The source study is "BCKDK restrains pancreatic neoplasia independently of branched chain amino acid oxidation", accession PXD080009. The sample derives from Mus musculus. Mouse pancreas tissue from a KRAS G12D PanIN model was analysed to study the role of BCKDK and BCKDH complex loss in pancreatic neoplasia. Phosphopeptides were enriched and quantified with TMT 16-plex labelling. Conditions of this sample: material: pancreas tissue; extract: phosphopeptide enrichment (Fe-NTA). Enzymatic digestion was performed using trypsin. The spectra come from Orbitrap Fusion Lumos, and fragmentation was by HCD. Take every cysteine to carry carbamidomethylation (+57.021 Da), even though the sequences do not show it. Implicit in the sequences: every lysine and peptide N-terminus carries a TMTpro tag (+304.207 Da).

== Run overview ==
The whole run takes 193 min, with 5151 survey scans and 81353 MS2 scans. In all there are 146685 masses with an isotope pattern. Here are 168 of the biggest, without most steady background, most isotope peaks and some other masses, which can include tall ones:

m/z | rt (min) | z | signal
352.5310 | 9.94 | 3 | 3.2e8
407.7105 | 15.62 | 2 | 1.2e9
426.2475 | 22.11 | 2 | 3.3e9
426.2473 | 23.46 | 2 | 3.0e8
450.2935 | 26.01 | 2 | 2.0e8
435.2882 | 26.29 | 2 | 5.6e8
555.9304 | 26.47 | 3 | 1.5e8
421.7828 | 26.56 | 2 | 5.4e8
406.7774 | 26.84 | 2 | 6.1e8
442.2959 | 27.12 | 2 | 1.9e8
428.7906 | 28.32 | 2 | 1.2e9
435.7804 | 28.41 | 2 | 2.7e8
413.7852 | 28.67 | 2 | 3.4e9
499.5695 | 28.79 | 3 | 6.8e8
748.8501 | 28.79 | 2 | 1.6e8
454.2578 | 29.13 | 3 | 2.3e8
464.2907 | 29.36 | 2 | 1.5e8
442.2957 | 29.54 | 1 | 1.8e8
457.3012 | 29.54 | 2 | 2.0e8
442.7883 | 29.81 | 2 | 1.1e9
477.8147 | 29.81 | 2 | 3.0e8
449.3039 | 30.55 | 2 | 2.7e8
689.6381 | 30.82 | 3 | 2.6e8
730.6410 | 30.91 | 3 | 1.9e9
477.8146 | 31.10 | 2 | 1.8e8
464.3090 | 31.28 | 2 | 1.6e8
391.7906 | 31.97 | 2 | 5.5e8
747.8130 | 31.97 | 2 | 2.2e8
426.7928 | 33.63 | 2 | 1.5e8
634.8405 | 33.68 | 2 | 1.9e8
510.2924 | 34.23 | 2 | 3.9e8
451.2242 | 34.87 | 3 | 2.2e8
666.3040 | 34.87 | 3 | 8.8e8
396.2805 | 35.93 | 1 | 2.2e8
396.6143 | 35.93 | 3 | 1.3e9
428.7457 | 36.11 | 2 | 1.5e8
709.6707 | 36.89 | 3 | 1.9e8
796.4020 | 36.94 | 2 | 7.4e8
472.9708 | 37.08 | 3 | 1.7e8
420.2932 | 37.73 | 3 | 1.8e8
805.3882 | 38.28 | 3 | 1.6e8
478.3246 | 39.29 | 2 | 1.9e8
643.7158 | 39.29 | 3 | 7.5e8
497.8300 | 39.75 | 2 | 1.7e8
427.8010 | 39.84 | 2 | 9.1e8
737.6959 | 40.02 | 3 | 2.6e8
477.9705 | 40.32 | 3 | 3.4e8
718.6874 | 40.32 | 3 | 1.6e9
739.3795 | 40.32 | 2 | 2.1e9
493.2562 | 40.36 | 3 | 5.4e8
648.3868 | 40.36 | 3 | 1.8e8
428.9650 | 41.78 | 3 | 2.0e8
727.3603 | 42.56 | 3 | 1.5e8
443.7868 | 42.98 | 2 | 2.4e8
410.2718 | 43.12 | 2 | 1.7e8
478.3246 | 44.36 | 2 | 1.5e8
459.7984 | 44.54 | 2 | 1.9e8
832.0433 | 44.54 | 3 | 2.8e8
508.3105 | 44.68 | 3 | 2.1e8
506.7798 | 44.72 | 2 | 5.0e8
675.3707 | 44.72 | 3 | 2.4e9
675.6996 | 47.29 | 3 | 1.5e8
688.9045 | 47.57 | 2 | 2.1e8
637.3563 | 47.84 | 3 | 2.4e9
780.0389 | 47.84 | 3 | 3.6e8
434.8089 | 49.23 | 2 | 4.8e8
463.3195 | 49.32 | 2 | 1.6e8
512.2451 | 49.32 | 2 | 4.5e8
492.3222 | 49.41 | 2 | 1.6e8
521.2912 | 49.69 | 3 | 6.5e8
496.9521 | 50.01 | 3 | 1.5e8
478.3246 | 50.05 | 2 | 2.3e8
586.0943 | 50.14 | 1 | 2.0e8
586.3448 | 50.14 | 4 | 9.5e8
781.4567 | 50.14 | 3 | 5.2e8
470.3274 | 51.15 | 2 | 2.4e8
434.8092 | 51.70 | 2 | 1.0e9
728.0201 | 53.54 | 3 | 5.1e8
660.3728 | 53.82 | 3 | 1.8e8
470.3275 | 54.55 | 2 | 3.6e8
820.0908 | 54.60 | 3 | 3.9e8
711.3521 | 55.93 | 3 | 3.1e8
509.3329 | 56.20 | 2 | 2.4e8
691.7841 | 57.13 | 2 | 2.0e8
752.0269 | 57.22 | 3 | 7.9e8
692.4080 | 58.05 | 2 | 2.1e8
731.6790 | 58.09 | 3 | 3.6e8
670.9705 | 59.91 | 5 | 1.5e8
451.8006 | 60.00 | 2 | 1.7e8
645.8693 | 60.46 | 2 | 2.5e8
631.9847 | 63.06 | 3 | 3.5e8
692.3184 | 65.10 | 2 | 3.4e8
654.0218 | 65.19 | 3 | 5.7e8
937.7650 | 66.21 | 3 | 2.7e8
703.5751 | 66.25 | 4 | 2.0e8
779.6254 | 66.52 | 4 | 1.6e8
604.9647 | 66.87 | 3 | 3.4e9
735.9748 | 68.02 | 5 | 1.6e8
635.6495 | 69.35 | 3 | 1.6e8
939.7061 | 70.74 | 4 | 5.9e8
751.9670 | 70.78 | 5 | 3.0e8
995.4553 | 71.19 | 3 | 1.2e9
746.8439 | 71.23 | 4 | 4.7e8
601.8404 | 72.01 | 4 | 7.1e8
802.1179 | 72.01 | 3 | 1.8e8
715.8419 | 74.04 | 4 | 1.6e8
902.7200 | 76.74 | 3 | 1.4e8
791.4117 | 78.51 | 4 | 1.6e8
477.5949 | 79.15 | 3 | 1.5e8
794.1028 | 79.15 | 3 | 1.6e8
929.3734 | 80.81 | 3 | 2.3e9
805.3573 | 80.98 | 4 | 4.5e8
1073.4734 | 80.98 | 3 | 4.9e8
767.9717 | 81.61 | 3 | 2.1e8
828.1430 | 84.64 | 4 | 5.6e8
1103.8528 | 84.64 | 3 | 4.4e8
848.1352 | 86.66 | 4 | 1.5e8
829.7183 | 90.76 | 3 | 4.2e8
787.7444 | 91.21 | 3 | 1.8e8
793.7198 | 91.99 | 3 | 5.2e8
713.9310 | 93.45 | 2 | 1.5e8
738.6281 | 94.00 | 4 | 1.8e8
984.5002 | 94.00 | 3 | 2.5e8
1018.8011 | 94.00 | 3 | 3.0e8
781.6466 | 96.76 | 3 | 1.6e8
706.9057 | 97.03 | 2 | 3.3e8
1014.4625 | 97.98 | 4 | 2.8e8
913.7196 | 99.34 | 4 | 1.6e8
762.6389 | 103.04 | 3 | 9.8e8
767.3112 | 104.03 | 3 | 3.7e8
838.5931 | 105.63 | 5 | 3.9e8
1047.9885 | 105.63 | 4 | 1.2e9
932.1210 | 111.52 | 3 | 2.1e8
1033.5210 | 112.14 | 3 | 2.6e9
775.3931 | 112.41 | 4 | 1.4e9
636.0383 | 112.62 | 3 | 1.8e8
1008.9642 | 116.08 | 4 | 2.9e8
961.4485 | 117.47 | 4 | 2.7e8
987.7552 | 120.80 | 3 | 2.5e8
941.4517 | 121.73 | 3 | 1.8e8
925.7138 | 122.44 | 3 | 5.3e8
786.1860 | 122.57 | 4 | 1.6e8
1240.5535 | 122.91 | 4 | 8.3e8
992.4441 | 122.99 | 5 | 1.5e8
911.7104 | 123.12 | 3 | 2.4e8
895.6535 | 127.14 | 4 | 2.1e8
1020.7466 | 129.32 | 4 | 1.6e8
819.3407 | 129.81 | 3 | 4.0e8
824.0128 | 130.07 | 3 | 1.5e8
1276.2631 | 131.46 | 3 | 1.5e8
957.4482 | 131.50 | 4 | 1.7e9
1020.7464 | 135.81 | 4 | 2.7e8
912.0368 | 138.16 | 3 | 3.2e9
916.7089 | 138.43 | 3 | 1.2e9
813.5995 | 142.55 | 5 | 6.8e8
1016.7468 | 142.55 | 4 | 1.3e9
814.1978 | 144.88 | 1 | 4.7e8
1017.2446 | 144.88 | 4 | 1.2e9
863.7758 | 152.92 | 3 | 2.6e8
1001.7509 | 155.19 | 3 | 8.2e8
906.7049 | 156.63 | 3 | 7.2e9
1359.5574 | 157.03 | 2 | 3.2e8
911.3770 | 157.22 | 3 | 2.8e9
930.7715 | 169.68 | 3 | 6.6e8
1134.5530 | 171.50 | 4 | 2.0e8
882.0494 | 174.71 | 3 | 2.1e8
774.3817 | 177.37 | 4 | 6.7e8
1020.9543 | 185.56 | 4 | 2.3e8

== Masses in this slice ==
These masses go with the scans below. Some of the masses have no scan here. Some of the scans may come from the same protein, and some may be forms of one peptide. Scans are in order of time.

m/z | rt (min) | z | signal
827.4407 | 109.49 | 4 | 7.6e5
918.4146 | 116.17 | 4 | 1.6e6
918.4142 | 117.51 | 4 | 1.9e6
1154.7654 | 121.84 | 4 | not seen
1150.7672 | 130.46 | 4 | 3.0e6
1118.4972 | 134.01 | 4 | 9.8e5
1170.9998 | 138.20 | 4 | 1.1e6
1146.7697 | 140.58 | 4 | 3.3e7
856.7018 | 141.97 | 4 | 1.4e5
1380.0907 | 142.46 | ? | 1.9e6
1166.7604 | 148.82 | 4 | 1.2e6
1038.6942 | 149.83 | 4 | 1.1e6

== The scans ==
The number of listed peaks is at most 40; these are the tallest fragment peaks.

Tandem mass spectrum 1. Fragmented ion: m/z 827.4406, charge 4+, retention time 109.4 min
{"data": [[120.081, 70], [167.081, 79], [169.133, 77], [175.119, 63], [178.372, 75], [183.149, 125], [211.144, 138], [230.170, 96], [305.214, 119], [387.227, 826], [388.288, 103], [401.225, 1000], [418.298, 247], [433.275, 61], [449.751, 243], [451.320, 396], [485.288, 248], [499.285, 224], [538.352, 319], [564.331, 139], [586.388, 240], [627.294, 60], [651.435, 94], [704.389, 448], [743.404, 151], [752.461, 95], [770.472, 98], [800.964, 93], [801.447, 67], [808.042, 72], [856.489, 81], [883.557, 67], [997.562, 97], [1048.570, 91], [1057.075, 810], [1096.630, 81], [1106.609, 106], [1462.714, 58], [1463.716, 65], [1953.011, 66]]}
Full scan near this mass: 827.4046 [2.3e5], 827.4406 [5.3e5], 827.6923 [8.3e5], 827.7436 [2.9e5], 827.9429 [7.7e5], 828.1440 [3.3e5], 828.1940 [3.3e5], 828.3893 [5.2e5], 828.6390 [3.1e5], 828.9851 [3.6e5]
Annotation:
- 305.214: whole tag
- 451.320: y1+
- 538.352: y2+
- 564.331: b3+
- 651.435: y3+
- 704.389: b5-H3PO4+
- 800.964: y11++
- 801.447: b6-H3PO4+
- 997.562: b8-H3PO4+
- 1048.570: y16-NH3++
- 1057.075: y16++
- 1096.630: b9-H3PO4+
- 1106.609: y17++
Likeliest peptide: TSAAS[Phospho]PPVVPSAEQPRPIVEEELSK
P(correct): 90%

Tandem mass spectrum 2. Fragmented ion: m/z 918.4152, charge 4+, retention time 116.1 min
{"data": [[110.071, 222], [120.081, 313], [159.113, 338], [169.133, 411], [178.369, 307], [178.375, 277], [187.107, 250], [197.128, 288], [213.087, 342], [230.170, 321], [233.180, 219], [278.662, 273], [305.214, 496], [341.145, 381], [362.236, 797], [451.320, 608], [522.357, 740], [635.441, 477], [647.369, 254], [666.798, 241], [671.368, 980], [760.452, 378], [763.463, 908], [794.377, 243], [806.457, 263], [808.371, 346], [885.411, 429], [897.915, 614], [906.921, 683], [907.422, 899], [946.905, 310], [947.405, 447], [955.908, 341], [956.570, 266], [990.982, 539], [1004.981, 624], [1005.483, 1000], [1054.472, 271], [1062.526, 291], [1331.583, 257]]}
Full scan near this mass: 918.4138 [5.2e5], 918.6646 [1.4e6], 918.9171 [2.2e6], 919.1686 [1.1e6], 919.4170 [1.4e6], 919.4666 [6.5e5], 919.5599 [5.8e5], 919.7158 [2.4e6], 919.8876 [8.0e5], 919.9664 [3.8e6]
Annotation:
- 110.071: imm. H
- 278.662: b2++
- 305.214: whole tag
- 451.320: y1+
- 522.357: y2+
- 635.441: y3+
- 1331.583: b9+
Likeliest peptide: HNMIGDDEDAYSDSEGNEVM[Oxidation]T[Phospho]PDILAK
P(correct): 15%
Lower-ranked matches: HNMIGDDEDAYS[Phospho]DSEGNEVM[Oxidation]TPDILAK 15%; HNMIGDDEDAYSDS[Phospho]EGNEVM[Oxidation]TPDILAK 15%; HNMIGDDEDAY[Phospho]SDSEGNEVM[Oxidation]TPDILAK 10%; other 45%
Same sequence; the site is what is uncertain.

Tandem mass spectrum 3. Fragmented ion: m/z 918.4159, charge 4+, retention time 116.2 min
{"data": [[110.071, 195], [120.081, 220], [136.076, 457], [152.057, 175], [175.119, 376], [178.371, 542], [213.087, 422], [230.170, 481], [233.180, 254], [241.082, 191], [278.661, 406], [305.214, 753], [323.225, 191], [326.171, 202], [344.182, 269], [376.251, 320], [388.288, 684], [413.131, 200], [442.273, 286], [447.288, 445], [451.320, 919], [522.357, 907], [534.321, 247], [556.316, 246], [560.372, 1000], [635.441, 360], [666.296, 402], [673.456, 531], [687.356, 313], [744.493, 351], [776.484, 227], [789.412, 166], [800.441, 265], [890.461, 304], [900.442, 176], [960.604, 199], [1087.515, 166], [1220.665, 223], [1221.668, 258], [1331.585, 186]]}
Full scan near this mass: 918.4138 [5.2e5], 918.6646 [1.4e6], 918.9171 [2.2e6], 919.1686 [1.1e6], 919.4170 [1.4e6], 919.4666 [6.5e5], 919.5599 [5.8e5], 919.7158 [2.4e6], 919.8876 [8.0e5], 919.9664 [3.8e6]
Annotation:
- 110.071: imm. H
- 136.076: imm. Y
- 278.661: b2++
- 305.214: whole tag
- 326.171: internal-PDI
- 344.182: b3++
- 442.273: b1+
- 451.320: y1+
- 522.357: y2+
- 556.316: b2+
- 635.441: y3+
- 666.296: b9++
- 687.356: b3+
- 800.441: b4+
- 960.604: y6+
- 1087.515: b7+
- 1331.585: b9+
Likeliest peptide: HNMIGDDEDAYS[Phospho]DSEGNEVM[Oxidation]TPDILAK
P(correct): 30%
Lower-ranked matches: HNMIGDDEDAYSDSEGNEVM[Oxidation]T[Phospho]PDILAK 30%; HNMIGDDEDAYSDS[Phospho]EGNEVM[Oxidation]TPDILAK 25%
Same sequence; the site is what is uncertain.

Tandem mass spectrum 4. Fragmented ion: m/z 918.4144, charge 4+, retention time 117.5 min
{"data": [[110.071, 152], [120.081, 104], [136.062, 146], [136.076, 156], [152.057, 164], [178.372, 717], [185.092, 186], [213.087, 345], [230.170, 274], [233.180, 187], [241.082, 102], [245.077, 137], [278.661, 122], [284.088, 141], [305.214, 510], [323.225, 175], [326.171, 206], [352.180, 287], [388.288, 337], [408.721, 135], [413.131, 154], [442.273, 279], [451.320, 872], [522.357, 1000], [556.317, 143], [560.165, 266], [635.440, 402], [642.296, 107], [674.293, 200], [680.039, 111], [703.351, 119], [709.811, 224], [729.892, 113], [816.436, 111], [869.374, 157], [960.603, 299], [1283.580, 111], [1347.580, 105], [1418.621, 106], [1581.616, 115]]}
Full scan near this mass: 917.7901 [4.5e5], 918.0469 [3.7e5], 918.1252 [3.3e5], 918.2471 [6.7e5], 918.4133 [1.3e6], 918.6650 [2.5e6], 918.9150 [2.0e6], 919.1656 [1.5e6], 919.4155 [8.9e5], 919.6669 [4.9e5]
Annotation:
- 110.071: imm. H
- 136.076: imm. Y
- 185.092: internal-PD-CO
- 213.087: internal-PD
- 245.077: internal-DE
- 278.661: b2++
- 305.214: whole tag
- 326.171: internal-PDI
- 352.180: b3++
- 408.721: b4++
- 442.273: b1+
- 451.320: y1+
- 522.357: y2+
- 556.317: b2+
- 635.440: y3+
- 674.293: b9++
- 703.351: b3+
- 709.811: b10++
- 816.436: b4+
- 960.603: y6+
- 1283.580: b9-CH4SO+
- 1347.580: b9+
- 1418.621: b10+
Likeliest peptide: HNM[Oxidation]IGDDEDAYSDSEGNEVMT[Phospho]PDILAK
P(correct): 40%
Lower-ranked matches: HNM[Oxidation]IGDDEDAYS[Phospho]DSEGNEVMTPDILAK 20%; HNM[Oxidation]IGDDEDAYSDS[Phospho]EGNEVMTPDILAK 20%; HNM[Oxidation]IGDDEDAY[Phospho]SDSEGNEVMTPDILAK 5%
Same sequence; the site is what is uncertain.

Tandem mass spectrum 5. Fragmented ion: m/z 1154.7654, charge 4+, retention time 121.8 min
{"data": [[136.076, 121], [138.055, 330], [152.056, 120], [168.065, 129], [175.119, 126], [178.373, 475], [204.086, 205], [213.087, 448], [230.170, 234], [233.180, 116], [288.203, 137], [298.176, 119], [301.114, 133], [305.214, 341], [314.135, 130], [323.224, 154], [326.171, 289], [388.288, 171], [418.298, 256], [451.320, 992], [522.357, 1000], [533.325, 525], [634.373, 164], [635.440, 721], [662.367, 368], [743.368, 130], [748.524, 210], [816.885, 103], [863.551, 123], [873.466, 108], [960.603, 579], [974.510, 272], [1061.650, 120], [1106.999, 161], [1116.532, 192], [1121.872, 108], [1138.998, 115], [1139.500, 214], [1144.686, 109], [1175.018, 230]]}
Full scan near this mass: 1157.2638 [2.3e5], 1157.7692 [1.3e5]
Annotation:
- 136.076: imm. Y
- 213.087: internal-PD
- 301.114: internal-EGN
- 305.214: whole tag
- 314.135: internal-TPD
- 326.171: internal-PDI
- 418.298: b1+
- 451.320: y1+
- 522.357: y2+
- 533.325: b2+
- 634.373: a3+
- 635.440: y3+
- 662.367: b3+
- 743.368: b10++
- 748.524: y4+
- 816.885: b11++
- 863.551: y5+
- 873.466: b5+
- 960.603: y6+
- 974.510: b6+
- 1061.650: y7+
- 1138.998: b17++
- 1139.500: b17++ 13C
- 1144.686: y8-CH4SO+
Likeliest peptide: IDEPNTPYHNM[Oxidation]IGDDEDAYS[Phospho]DSEGNEVM[Oxidation]TPDILAK
P(correct): 40%
Lower-ranked matches: IDEPNTPYHNM[Oxidation]IGDDEDAYSDS[Phospho]EGNEVM[Oxidation]TPDILAK 40%; IDEPNTPYHNM[Oxidation]IGDDEDAY[Phospho]SDSEGNEVM[Oxidation]TPDILAK 10%; other 10%
Same sequence; the site is what is uncertain.

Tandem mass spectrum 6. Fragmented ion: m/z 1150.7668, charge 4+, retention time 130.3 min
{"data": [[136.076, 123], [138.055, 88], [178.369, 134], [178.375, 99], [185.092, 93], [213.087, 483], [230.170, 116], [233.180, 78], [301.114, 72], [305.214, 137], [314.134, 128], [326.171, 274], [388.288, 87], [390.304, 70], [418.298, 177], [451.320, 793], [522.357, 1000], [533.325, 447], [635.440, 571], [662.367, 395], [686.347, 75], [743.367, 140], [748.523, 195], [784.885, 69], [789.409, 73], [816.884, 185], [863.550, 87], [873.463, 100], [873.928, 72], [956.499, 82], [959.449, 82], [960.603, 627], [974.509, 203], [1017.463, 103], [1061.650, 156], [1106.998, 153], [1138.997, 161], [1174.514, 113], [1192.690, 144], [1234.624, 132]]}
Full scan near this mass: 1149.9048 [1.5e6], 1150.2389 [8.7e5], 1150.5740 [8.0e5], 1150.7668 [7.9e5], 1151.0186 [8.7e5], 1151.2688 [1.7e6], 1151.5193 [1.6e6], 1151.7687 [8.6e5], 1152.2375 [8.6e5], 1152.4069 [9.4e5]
Annotation:
- 136.076: imm. Y
- 185.092: internal-PD-CO
- 213.087: internal-PD
- 301.114: internal-EGN
- 305.214: whole tag
- 314.134: internal-TPD
- 326.171: internal-PDI
- 390.304: a1+
- 418.298: b1+
- 451.320: y1+
- 522.357: y2+
- 533.325: b2+
- 635.440: y3+
- 662.367: b3+
- 686.347: b9++
- 743.367: b10++
- 748.523: y4+
- 816.884: b11++
- 863.550: y5+
- 873.463: b5+
- 956.499: b6-H2O+
- 959.449: b14++
- 960.603: y6+
- 974.509: b6+
- 1061.650: y7+
- 1138.997: b17++
- 1174.514: b18++
- 1192.690: y8+
- 1234.624: b8+
Likeliest peptide: IDEPNTPYHNM[Oxidation]IGDDEDAYSDS[Phospho]EGNEVMTPDILAK
P(correct): 45%
Lower-ranked matches: IDEPNTPYHNM[Oxidation]IGDDEDAYS[Phospho]DSEGNEVMTPDILAK 40%; IDEPNTPYHNM[Oxidation]IGDDEDAY[Phospho]SDSEGNEVMTPDILAK 10%
Same sequence; the site is what is uncertain.

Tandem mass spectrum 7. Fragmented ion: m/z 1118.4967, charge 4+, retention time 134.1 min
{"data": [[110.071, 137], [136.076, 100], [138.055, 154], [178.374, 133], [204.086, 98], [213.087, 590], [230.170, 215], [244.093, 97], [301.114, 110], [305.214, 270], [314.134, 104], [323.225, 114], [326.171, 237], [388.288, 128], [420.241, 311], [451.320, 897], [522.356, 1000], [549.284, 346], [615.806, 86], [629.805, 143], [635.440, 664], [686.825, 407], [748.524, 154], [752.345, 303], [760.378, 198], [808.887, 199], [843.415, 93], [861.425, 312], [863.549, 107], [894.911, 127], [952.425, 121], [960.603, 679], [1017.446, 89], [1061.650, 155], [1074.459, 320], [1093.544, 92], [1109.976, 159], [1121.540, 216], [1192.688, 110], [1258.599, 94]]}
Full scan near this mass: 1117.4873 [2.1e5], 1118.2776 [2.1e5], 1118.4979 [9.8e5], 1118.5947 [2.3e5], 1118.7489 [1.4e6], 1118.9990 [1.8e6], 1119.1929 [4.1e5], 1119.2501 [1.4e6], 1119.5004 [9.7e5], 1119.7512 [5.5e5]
Annotation:
- 110.071: imm. H
- 136.076: imm. Y
- 213.087: internal-PD
- 244.093: internal-NE
- 301.114: internal-EGN
- 305.214: whole tag
- 314.134: internal-TPD
- 326.171: internal-PDI
- 420.241: b1+
- 451.320: y1+
- 522.356: y2+
- 549.284: b2+
- 629.805: b8++
- 635.440: y3+
- 686.825: b9++
- 748.524: y4+
- 752.345: b10++
- 760.378: b4+
- 808.887: b11++
- 843.415: b5-H2O+
- 861.425: b5+
- 863.549: y5+
- 894.911: b13++
- 952.425: b14++
- 960.603: y6+
- 1061.650: y7+
- 1074.459: b16++
- 1093.544: a7+
- 1109.976: b17++
- 1121.540: b7+
- 1192.688: y8+
- 1258.599: b8+
Likeliest peptide: DEPNTPYHNMIGDDEDAYSDS[Phospho]EGNEVMTPDILAK
P(correct): 40%
Lower-ranked matches: DEPNTPYHNMIGDDEDAYS[Phospho]DSEGNEVMTPDILAK 30%; DEPNTPYHNMIGDDEDAY[Phospho]SDSEGNEVMTPDILAK 25%
Same sequence; the site is what is uncertain.

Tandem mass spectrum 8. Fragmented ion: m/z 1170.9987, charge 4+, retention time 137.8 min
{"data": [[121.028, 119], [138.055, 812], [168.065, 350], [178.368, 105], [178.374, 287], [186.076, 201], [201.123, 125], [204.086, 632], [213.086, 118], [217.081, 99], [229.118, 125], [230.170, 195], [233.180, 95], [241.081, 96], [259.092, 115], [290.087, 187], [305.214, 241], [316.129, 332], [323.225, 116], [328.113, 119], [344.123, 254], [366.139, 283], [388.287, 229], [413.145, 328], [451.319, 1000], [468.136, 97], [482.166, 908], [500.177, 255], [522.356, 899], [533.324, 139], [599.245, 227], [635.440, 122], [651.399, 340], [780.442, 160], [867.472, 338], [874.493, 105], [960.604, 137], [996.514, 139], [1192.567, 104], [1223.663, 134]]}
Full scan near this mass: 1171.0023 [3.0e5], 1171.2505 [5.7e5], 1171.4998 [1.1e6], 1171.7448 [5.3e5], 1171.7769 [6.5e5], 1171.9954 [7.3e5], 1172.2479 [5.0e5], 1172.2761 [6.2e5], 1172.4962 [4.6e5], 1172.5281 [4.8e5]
Annotation:
- 305.214: whole tag
- 451.319: y1+
- 522.356: y2+
- 533.324: b2+
- 635.440: y3+
- 960.604: y6+
Likeliest peptide: IDEPNT[Phospho]PYHNM[Oxidation]IGDDEDAYSDSEGNEVMT[Phospho]PDILAK via the M+1 peak
P(correct): 35%
Lower-ranked matches: IDEPNT[Phospho]PYHNM[Oxidation]IGDDEDAYSDS[Phospho]EGNEVMTPDILAK via the M+1 peak 5%; IDEPNT[Phospho]PYHNM[Oxidation]IGDDEDAYS[Phospho]DSEGNEVMTPDILAK via the M+1 peak 5%; other 55%
Same sequence; the site is what is uncertain.

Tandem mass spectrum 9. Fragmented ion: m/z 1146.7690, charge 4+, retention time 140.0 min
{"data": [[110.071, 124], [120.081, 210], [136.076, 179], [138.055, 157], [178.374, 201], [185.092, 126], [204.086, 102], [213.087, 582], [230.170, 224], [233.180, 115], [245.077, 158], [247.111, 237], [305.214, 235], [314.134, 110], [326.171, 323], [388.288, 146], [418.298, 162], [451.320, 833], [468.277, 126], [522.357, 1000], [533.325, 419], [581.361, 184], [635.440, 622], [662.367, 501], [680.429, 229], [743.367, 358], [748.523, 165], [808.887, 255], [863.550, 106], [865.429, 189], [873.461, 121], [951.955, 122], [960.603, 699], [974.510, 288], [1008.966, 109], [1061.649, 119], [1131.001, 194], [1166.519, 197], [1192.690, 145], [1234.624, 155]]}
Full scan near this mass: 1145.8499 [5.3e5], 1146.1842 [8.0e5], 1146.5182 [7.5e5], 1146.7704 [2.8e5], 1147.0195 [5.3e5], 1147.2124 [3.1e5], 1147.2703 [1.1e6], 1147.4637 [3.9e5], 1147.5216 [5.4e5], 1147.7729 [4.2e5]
Annotation:
- 110.071: imm. H
- 136.076: imm. Y
- 185.092: internal-PD-CO
- 213.087: internal-PD
- 245.077: internal-DE
- 305.214: whole tag
- 314.134: internal-TPD
- 326.171: internal-PDI
- 418.298: b1+
- 451.320: y1+
- 522.357: y2+
- 533.325: b2+
- 635.440: y3+
- 662.367: b3+
- 743.367: b10++
- 748.523: y4+
- 808.887: b11++
- 863.550: y5+
- 865.429: b12++
- 873.461: b5+
- 960.603: y6+
- 974.510: b6+
- 1008.966: b15++
- 1061.649: y7+
- 1131.001: b17++
- 1166.519: b18++
- 1192.690: y8+
- 1234.624: b8+
Likeliest peptide: IDEPNTPYHNMIGDDEDAYSDS[Phospho]EGNEVMTPDILAK
P(correct): 45%
Lower-ranked matches: IDEPNTPYHNMIGDDEDAYS[Phospho]DSEGNEVMTPDILAK 35%; IDEPNTPYHNMIGDDEDAY[Phospho]SDSEGNEVMTPDILAK 20%
Same sequence; the site is what is uncertain.

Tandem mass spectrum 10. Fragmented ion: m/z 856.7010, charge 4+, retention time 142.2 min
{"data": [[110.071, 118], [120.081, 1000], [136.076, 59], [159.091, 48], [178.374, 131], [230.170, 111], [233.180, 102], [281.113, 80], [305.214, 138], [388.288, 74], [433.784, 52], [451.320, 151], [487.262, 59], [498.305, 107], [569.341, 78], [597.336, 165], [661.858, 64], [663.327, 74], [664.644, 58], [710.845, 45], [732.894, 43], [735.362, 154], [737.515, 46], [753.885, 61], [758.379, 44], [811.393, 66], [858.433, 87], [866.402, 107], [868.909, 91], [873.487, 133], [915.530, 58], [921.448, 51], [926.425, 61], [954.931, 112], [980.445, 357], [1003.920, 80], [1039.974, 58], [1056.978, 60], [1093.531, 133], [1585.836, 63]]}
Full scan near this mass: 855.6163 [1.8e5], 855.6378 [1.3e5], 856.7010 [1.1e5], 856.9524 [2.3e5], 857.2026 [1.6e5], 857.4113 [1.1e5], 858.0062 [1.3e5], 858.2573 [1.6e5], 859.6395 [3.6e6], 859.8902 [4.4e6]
Annotation:
- 110.071: imm. H
- 136.076: imm. Y
- 159.091: imm. W
- 305.214: whole tag
- 451.320: y1+
- 735.362: b3+
- 866.402: b4+
- 873.487: y10++
- 915.530: y5+
- 980.445: b5+
- 1093.531: b6+
Likeliest peptide: WDEMNILATYHPADKDYGLMK
P(correct): 90%

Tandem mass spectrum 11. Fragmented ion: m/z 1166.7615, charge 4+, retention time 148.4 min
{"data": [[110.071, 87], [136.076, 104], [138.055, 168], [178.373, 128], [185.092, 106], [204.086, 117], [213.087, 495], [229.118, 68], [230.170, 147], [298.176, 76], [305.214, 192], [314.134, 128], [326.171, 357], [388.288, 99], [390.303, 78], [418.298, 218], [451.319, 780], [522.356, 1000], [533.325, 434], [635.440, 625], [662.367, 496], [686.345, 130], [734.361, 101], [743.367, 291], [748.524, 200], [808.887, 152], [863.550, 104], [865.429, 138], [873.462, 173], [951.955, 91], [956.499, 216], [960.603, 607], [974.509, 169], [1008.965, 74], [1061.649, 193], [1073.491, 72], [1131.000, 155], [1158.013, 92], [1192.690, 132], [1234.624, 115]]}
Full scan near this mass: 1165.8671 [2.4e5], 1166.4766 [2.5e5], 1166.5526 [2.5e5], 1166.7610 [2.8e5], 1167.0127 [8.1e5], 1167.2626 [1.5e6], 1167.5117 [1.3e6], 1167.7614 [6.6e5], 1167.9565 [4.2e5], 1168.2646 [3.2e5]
Annotation:
- 110.071: imm. H
- 136.076: imm. Y
- 185.092: internal-PD-CO
- 213.087: internal-PD
- 229.118: internal-EV
- 305.214: whole tag
- 314.134: internal-TPD
- 326.171: internal-PDI
- 390.303: a1+
- 418.298: b1+
- 451.319: y1+
- 522.356: y2+
- 533.325: b2+
- 635.440: y3+
- 662.367: b3+
- 686.345: b9++
- 734.361: b10-H2O++
- 743.367: b10++
- 748.524: y4+
- 808.887: b11++
- 863.550: y5+
- 865.429: b12++
- 873.462: b5+
- 956.499: b6-H2O+
- 960.603: y6+
- 974.509: b6+
- 1008.965: b15++
- 1061.649: y7+
- 1073.491: b16++
- 1131.000: b17++
- 1158.013: b18-NH3++
- 1192.690: y8+
- 1234.624: b8+
Likeliest peptide: IDEPNTPYHNMIGDDEDAYS[Phospho]DS[Phospho]EGNEVMTPDILAK
P(correct): 70%
Lower-ranked matches: IDEPNTPYHNMIGDDEDAY[Phospho]SDS[Phospho]EGNEVMTPDILAK 15%; IDEPNTPYHNMIGDDEDAY[Phospho]S[Phospho]DSEGNEVMTPDILAK 15%
Same sequence; the site is what is uncertain.

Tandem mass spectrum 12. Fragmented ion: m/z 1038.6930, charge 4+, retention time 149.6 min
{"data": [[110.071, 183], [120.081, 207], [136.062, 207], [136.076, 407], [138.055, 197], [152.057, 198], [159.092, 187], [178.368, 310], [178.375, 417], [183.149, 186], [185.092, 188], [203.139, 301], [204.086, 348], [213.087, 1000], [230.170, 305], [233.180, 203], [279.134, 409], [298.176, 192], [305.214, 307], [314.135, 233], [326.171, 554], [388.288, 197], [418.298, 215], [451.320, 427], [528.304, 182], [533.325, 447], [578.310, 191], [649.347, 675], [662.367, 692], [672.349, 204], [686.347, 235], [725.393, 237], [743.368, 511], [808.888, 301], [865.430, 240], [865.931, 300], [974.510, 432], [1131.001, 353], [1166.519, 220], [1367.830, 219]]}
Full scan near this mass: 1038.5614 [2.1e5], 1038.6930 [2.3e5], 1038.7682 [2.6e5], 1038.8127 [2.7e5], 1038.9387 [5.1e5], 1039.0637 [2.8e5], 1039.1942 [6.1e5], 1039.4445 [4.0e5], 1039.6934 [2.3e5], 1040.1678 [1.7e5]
Annotation:
- 110.071: imm. H
- 136.076: imm. Y
- 203.139: y2+
- 305.214: whole tag
- 326.171: internal-PDI
- 418.298: b1+
- 528.304: y5+
- 533.325: b2+
- 662.367: b3+
- 686.347: b9++
- 743.368: b10++
- 808.888: b11++
- 865.430: b12++
- 865.931: b12++ 13C
- 974.510: b6+
- 1131.001: b17++
- 1166.519: b18++
Likeliest peptide: IDEPNTPYHNMIGDDEDAYSDSEGNEVMT[Phospho]PDILA
P(correct): 35%
Lower-ranked matches: IDEPNTPYHNMIGDDEDAY[Phospho]SDSEGNEVMTPDILA 25%; IDEPNTPYHNMIGDDEDAYSDS[Phospho]EGNEVMTPDILA 15%; IDEPNTPYHNMIGDDEDAYS[Phospho]DSEGNEVMTPDILA 15%
Same sequence; the site is what is uncertain.

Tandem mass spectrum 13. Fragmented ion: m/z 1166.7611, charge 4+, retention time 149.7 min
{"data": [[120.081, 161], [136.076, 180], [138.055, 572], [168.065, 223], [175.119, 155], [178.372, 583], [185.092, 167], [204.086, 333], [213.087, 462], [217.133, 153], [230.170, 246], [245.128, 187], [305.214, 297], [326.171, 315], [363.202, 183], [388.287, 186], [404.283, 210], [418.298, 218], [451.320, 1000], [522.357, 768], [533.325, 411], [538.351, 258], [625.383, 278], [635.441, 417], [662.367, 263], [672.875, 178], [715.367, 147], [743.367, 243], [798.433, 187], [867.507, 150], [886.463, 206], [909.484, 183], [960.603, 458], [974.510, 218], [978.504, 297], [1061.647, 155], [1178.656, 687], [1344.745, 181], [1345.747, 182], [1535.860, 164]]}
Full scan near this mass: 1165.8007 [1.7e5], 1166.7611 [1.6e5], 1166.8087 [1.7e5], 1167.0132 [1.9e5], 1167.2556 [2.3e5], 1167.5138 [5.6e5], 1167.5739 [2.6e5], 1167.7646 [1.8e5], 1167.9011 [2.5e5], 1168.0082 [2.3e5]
Annotation:
- 136.076: imm. Y
- 305.214: whole tag
- 326.171: internal-PDI
- 418.298: b1+
- 451.320: y1+
- 522.357: y2+
- 533.325: b2+
- 635.441: y3+
- 662.367: b3+
- 743.367: b10++
- 960.603: y6+
- 974.510: b6+
- 1061.647: y7+
Likeliest peptide: IDEPNTPYHNMIGDDEDAYS[Phospho]DS[Phospho]EGNEVMTPDILAK
P(correct): 35%
Lower-ranked matches: IDEPNTPYHNMIGDDEDAY[Phospho]SDS[Phospho]EGNEVMTPDILAK 10%; IDEPNTPYHNMIGDDEDAY[Phospho]S[Phospho]DSEGNEVMTPDILAK 10%; IDEPNTPYHNMIGDDEDAYS[Phospho]DSEGNEVMT[Phospho]PDILAK 10%; other 35%
Same sequence; the site is what is uncertain.

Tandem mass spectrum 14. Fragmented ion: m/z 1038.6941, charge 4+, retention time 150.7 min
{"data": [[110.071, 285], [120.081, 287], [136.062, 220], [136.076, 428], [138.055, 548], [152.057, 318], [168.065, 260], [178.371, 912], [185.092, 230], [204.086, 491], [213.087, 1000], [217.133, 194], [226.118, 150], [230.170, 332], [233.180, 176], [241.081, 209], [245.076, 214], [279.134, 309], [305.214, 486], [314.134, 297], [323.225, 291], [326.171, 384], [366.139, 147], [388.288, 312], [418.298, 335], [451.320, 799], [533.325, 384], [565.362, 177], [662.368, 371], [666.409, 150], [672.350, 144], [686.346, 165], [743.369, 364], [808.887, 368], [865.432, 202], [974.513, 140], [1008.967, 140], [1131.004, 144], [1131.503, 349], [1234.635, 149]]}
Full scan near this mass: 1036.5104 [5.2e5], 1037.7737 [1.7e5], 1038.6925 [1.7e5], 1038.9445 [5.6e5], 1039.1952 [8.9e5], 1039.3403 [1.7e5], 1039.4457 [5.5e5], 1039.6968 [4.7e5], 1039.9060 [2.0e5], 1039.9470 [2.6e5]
Annotation:
- 110.071: imm. H
- 136.076: imm. Y
- 305.214: whole tag
- 314.134: internal-TPD
- 326.171: internal-PDI
- 418.298: b1+
- 533.325: b2+
- 662.368: b3+
- 686.346: b9++
- 743.369: b10++
- 808.887: b11++
- 865.432: b12++
- 974.513: b6+
- 1008.967: b15++
- 1131.004: b17++
- 1131.503: b17++ 13C
- 1234.635: b8+
Likeliest peptide: IDEPNTPYHNMIGDDEDAY[Phospho]SDSEGNEVMTPDILA
P(correct): 35%
Lower-ranked matches: IDEPNTPYHNMIGDDEDAYSDSEGNEVMT[Phospho]PDILA 35%; IDEPNTPYHNMIGDDEDAYSDS[Phospho]EGNEVMTPDILA 10%; IDEPNTPYHNMIGDDEDAYS[Phospho]DSEGNEVMTPDILA 10%
Same sequence; the site is what is uncertain.

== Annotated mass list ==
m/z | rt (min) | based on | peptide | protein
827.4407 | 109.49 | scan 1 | TSAAS[Phospho]PPVVPSAEQPRPIVEEELSK | Ppp1r2
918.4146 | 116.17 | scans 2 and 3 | HNMIGDDEDAYS[Phospho]DSEGNEVM[Oxidation]TPDILAK (site uncertain) | Ppp1r2
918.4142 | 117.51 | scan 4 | HNM[Oxidation]IGDDEDAYSDSEGNEVMT[Phospho]PDILAK (site uncertain) | Ppp1r2
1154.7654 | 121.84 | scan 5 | IDEPNTPYHNM[Oxidation]IGDDEDAYS[Phospho]DSEGNEVM[Oxidation]TPDILAK (site uncertain) | Ppp1r2
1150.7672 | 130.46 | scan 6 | IDEPNTPYHNM[Oxidation]IGDDEDAYSDS[Phospho]EGNEVMTPDILAK (site uncertain) | Ppp1r2
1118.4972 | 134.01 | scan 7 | DEPNTPYHNMIGDDEDAYSDS[Phospho]EGNEVMTPDILAK (site uncertain) | Ppp1r2
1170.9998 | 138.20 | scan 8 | IDEPNT[Phospho]PYHNM[Oxidation]IGDDEDAYSDSEGNEVMT[Phospho]PDILAK via the M+1 peak (only a guess) | Ppp1r2, if the peptide is right
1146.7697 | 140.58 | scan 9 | IDEPNTPYHNMIGDDEDAYSDS[Phospho]EGNEVMTPDILAK (site uncertain) | Ppp1r2
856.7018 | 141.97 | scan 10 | WDEMNILATYHPADKDYGLMK | Ppp1r2
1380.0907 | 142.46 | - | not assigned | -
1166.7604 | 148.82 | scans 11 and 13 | IDEPNTPYHNMIGDDEDAYS[Phospho]DS[Phospho]EGNEVMTPDILAK (site uncertain) | Ppp1r2
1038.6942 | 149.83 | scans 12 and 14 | IDEPNTPYHNMIGDDEDAY[Phospho]SDSEGNEVMTPDILA (site uncertain) | Ppp1r2

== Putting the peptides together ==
- Scans 1, 3, 4, 5, 6, 7, 9, 10, 11, 12 and 14: 6 peptides of Protein phosphatase inhibitor 2 (Ppp1r2, Q9DCL8). These scans cover residues 19-43 and 48-103 of its 206 residues. Scans 2, 8 and 13 may belong here too.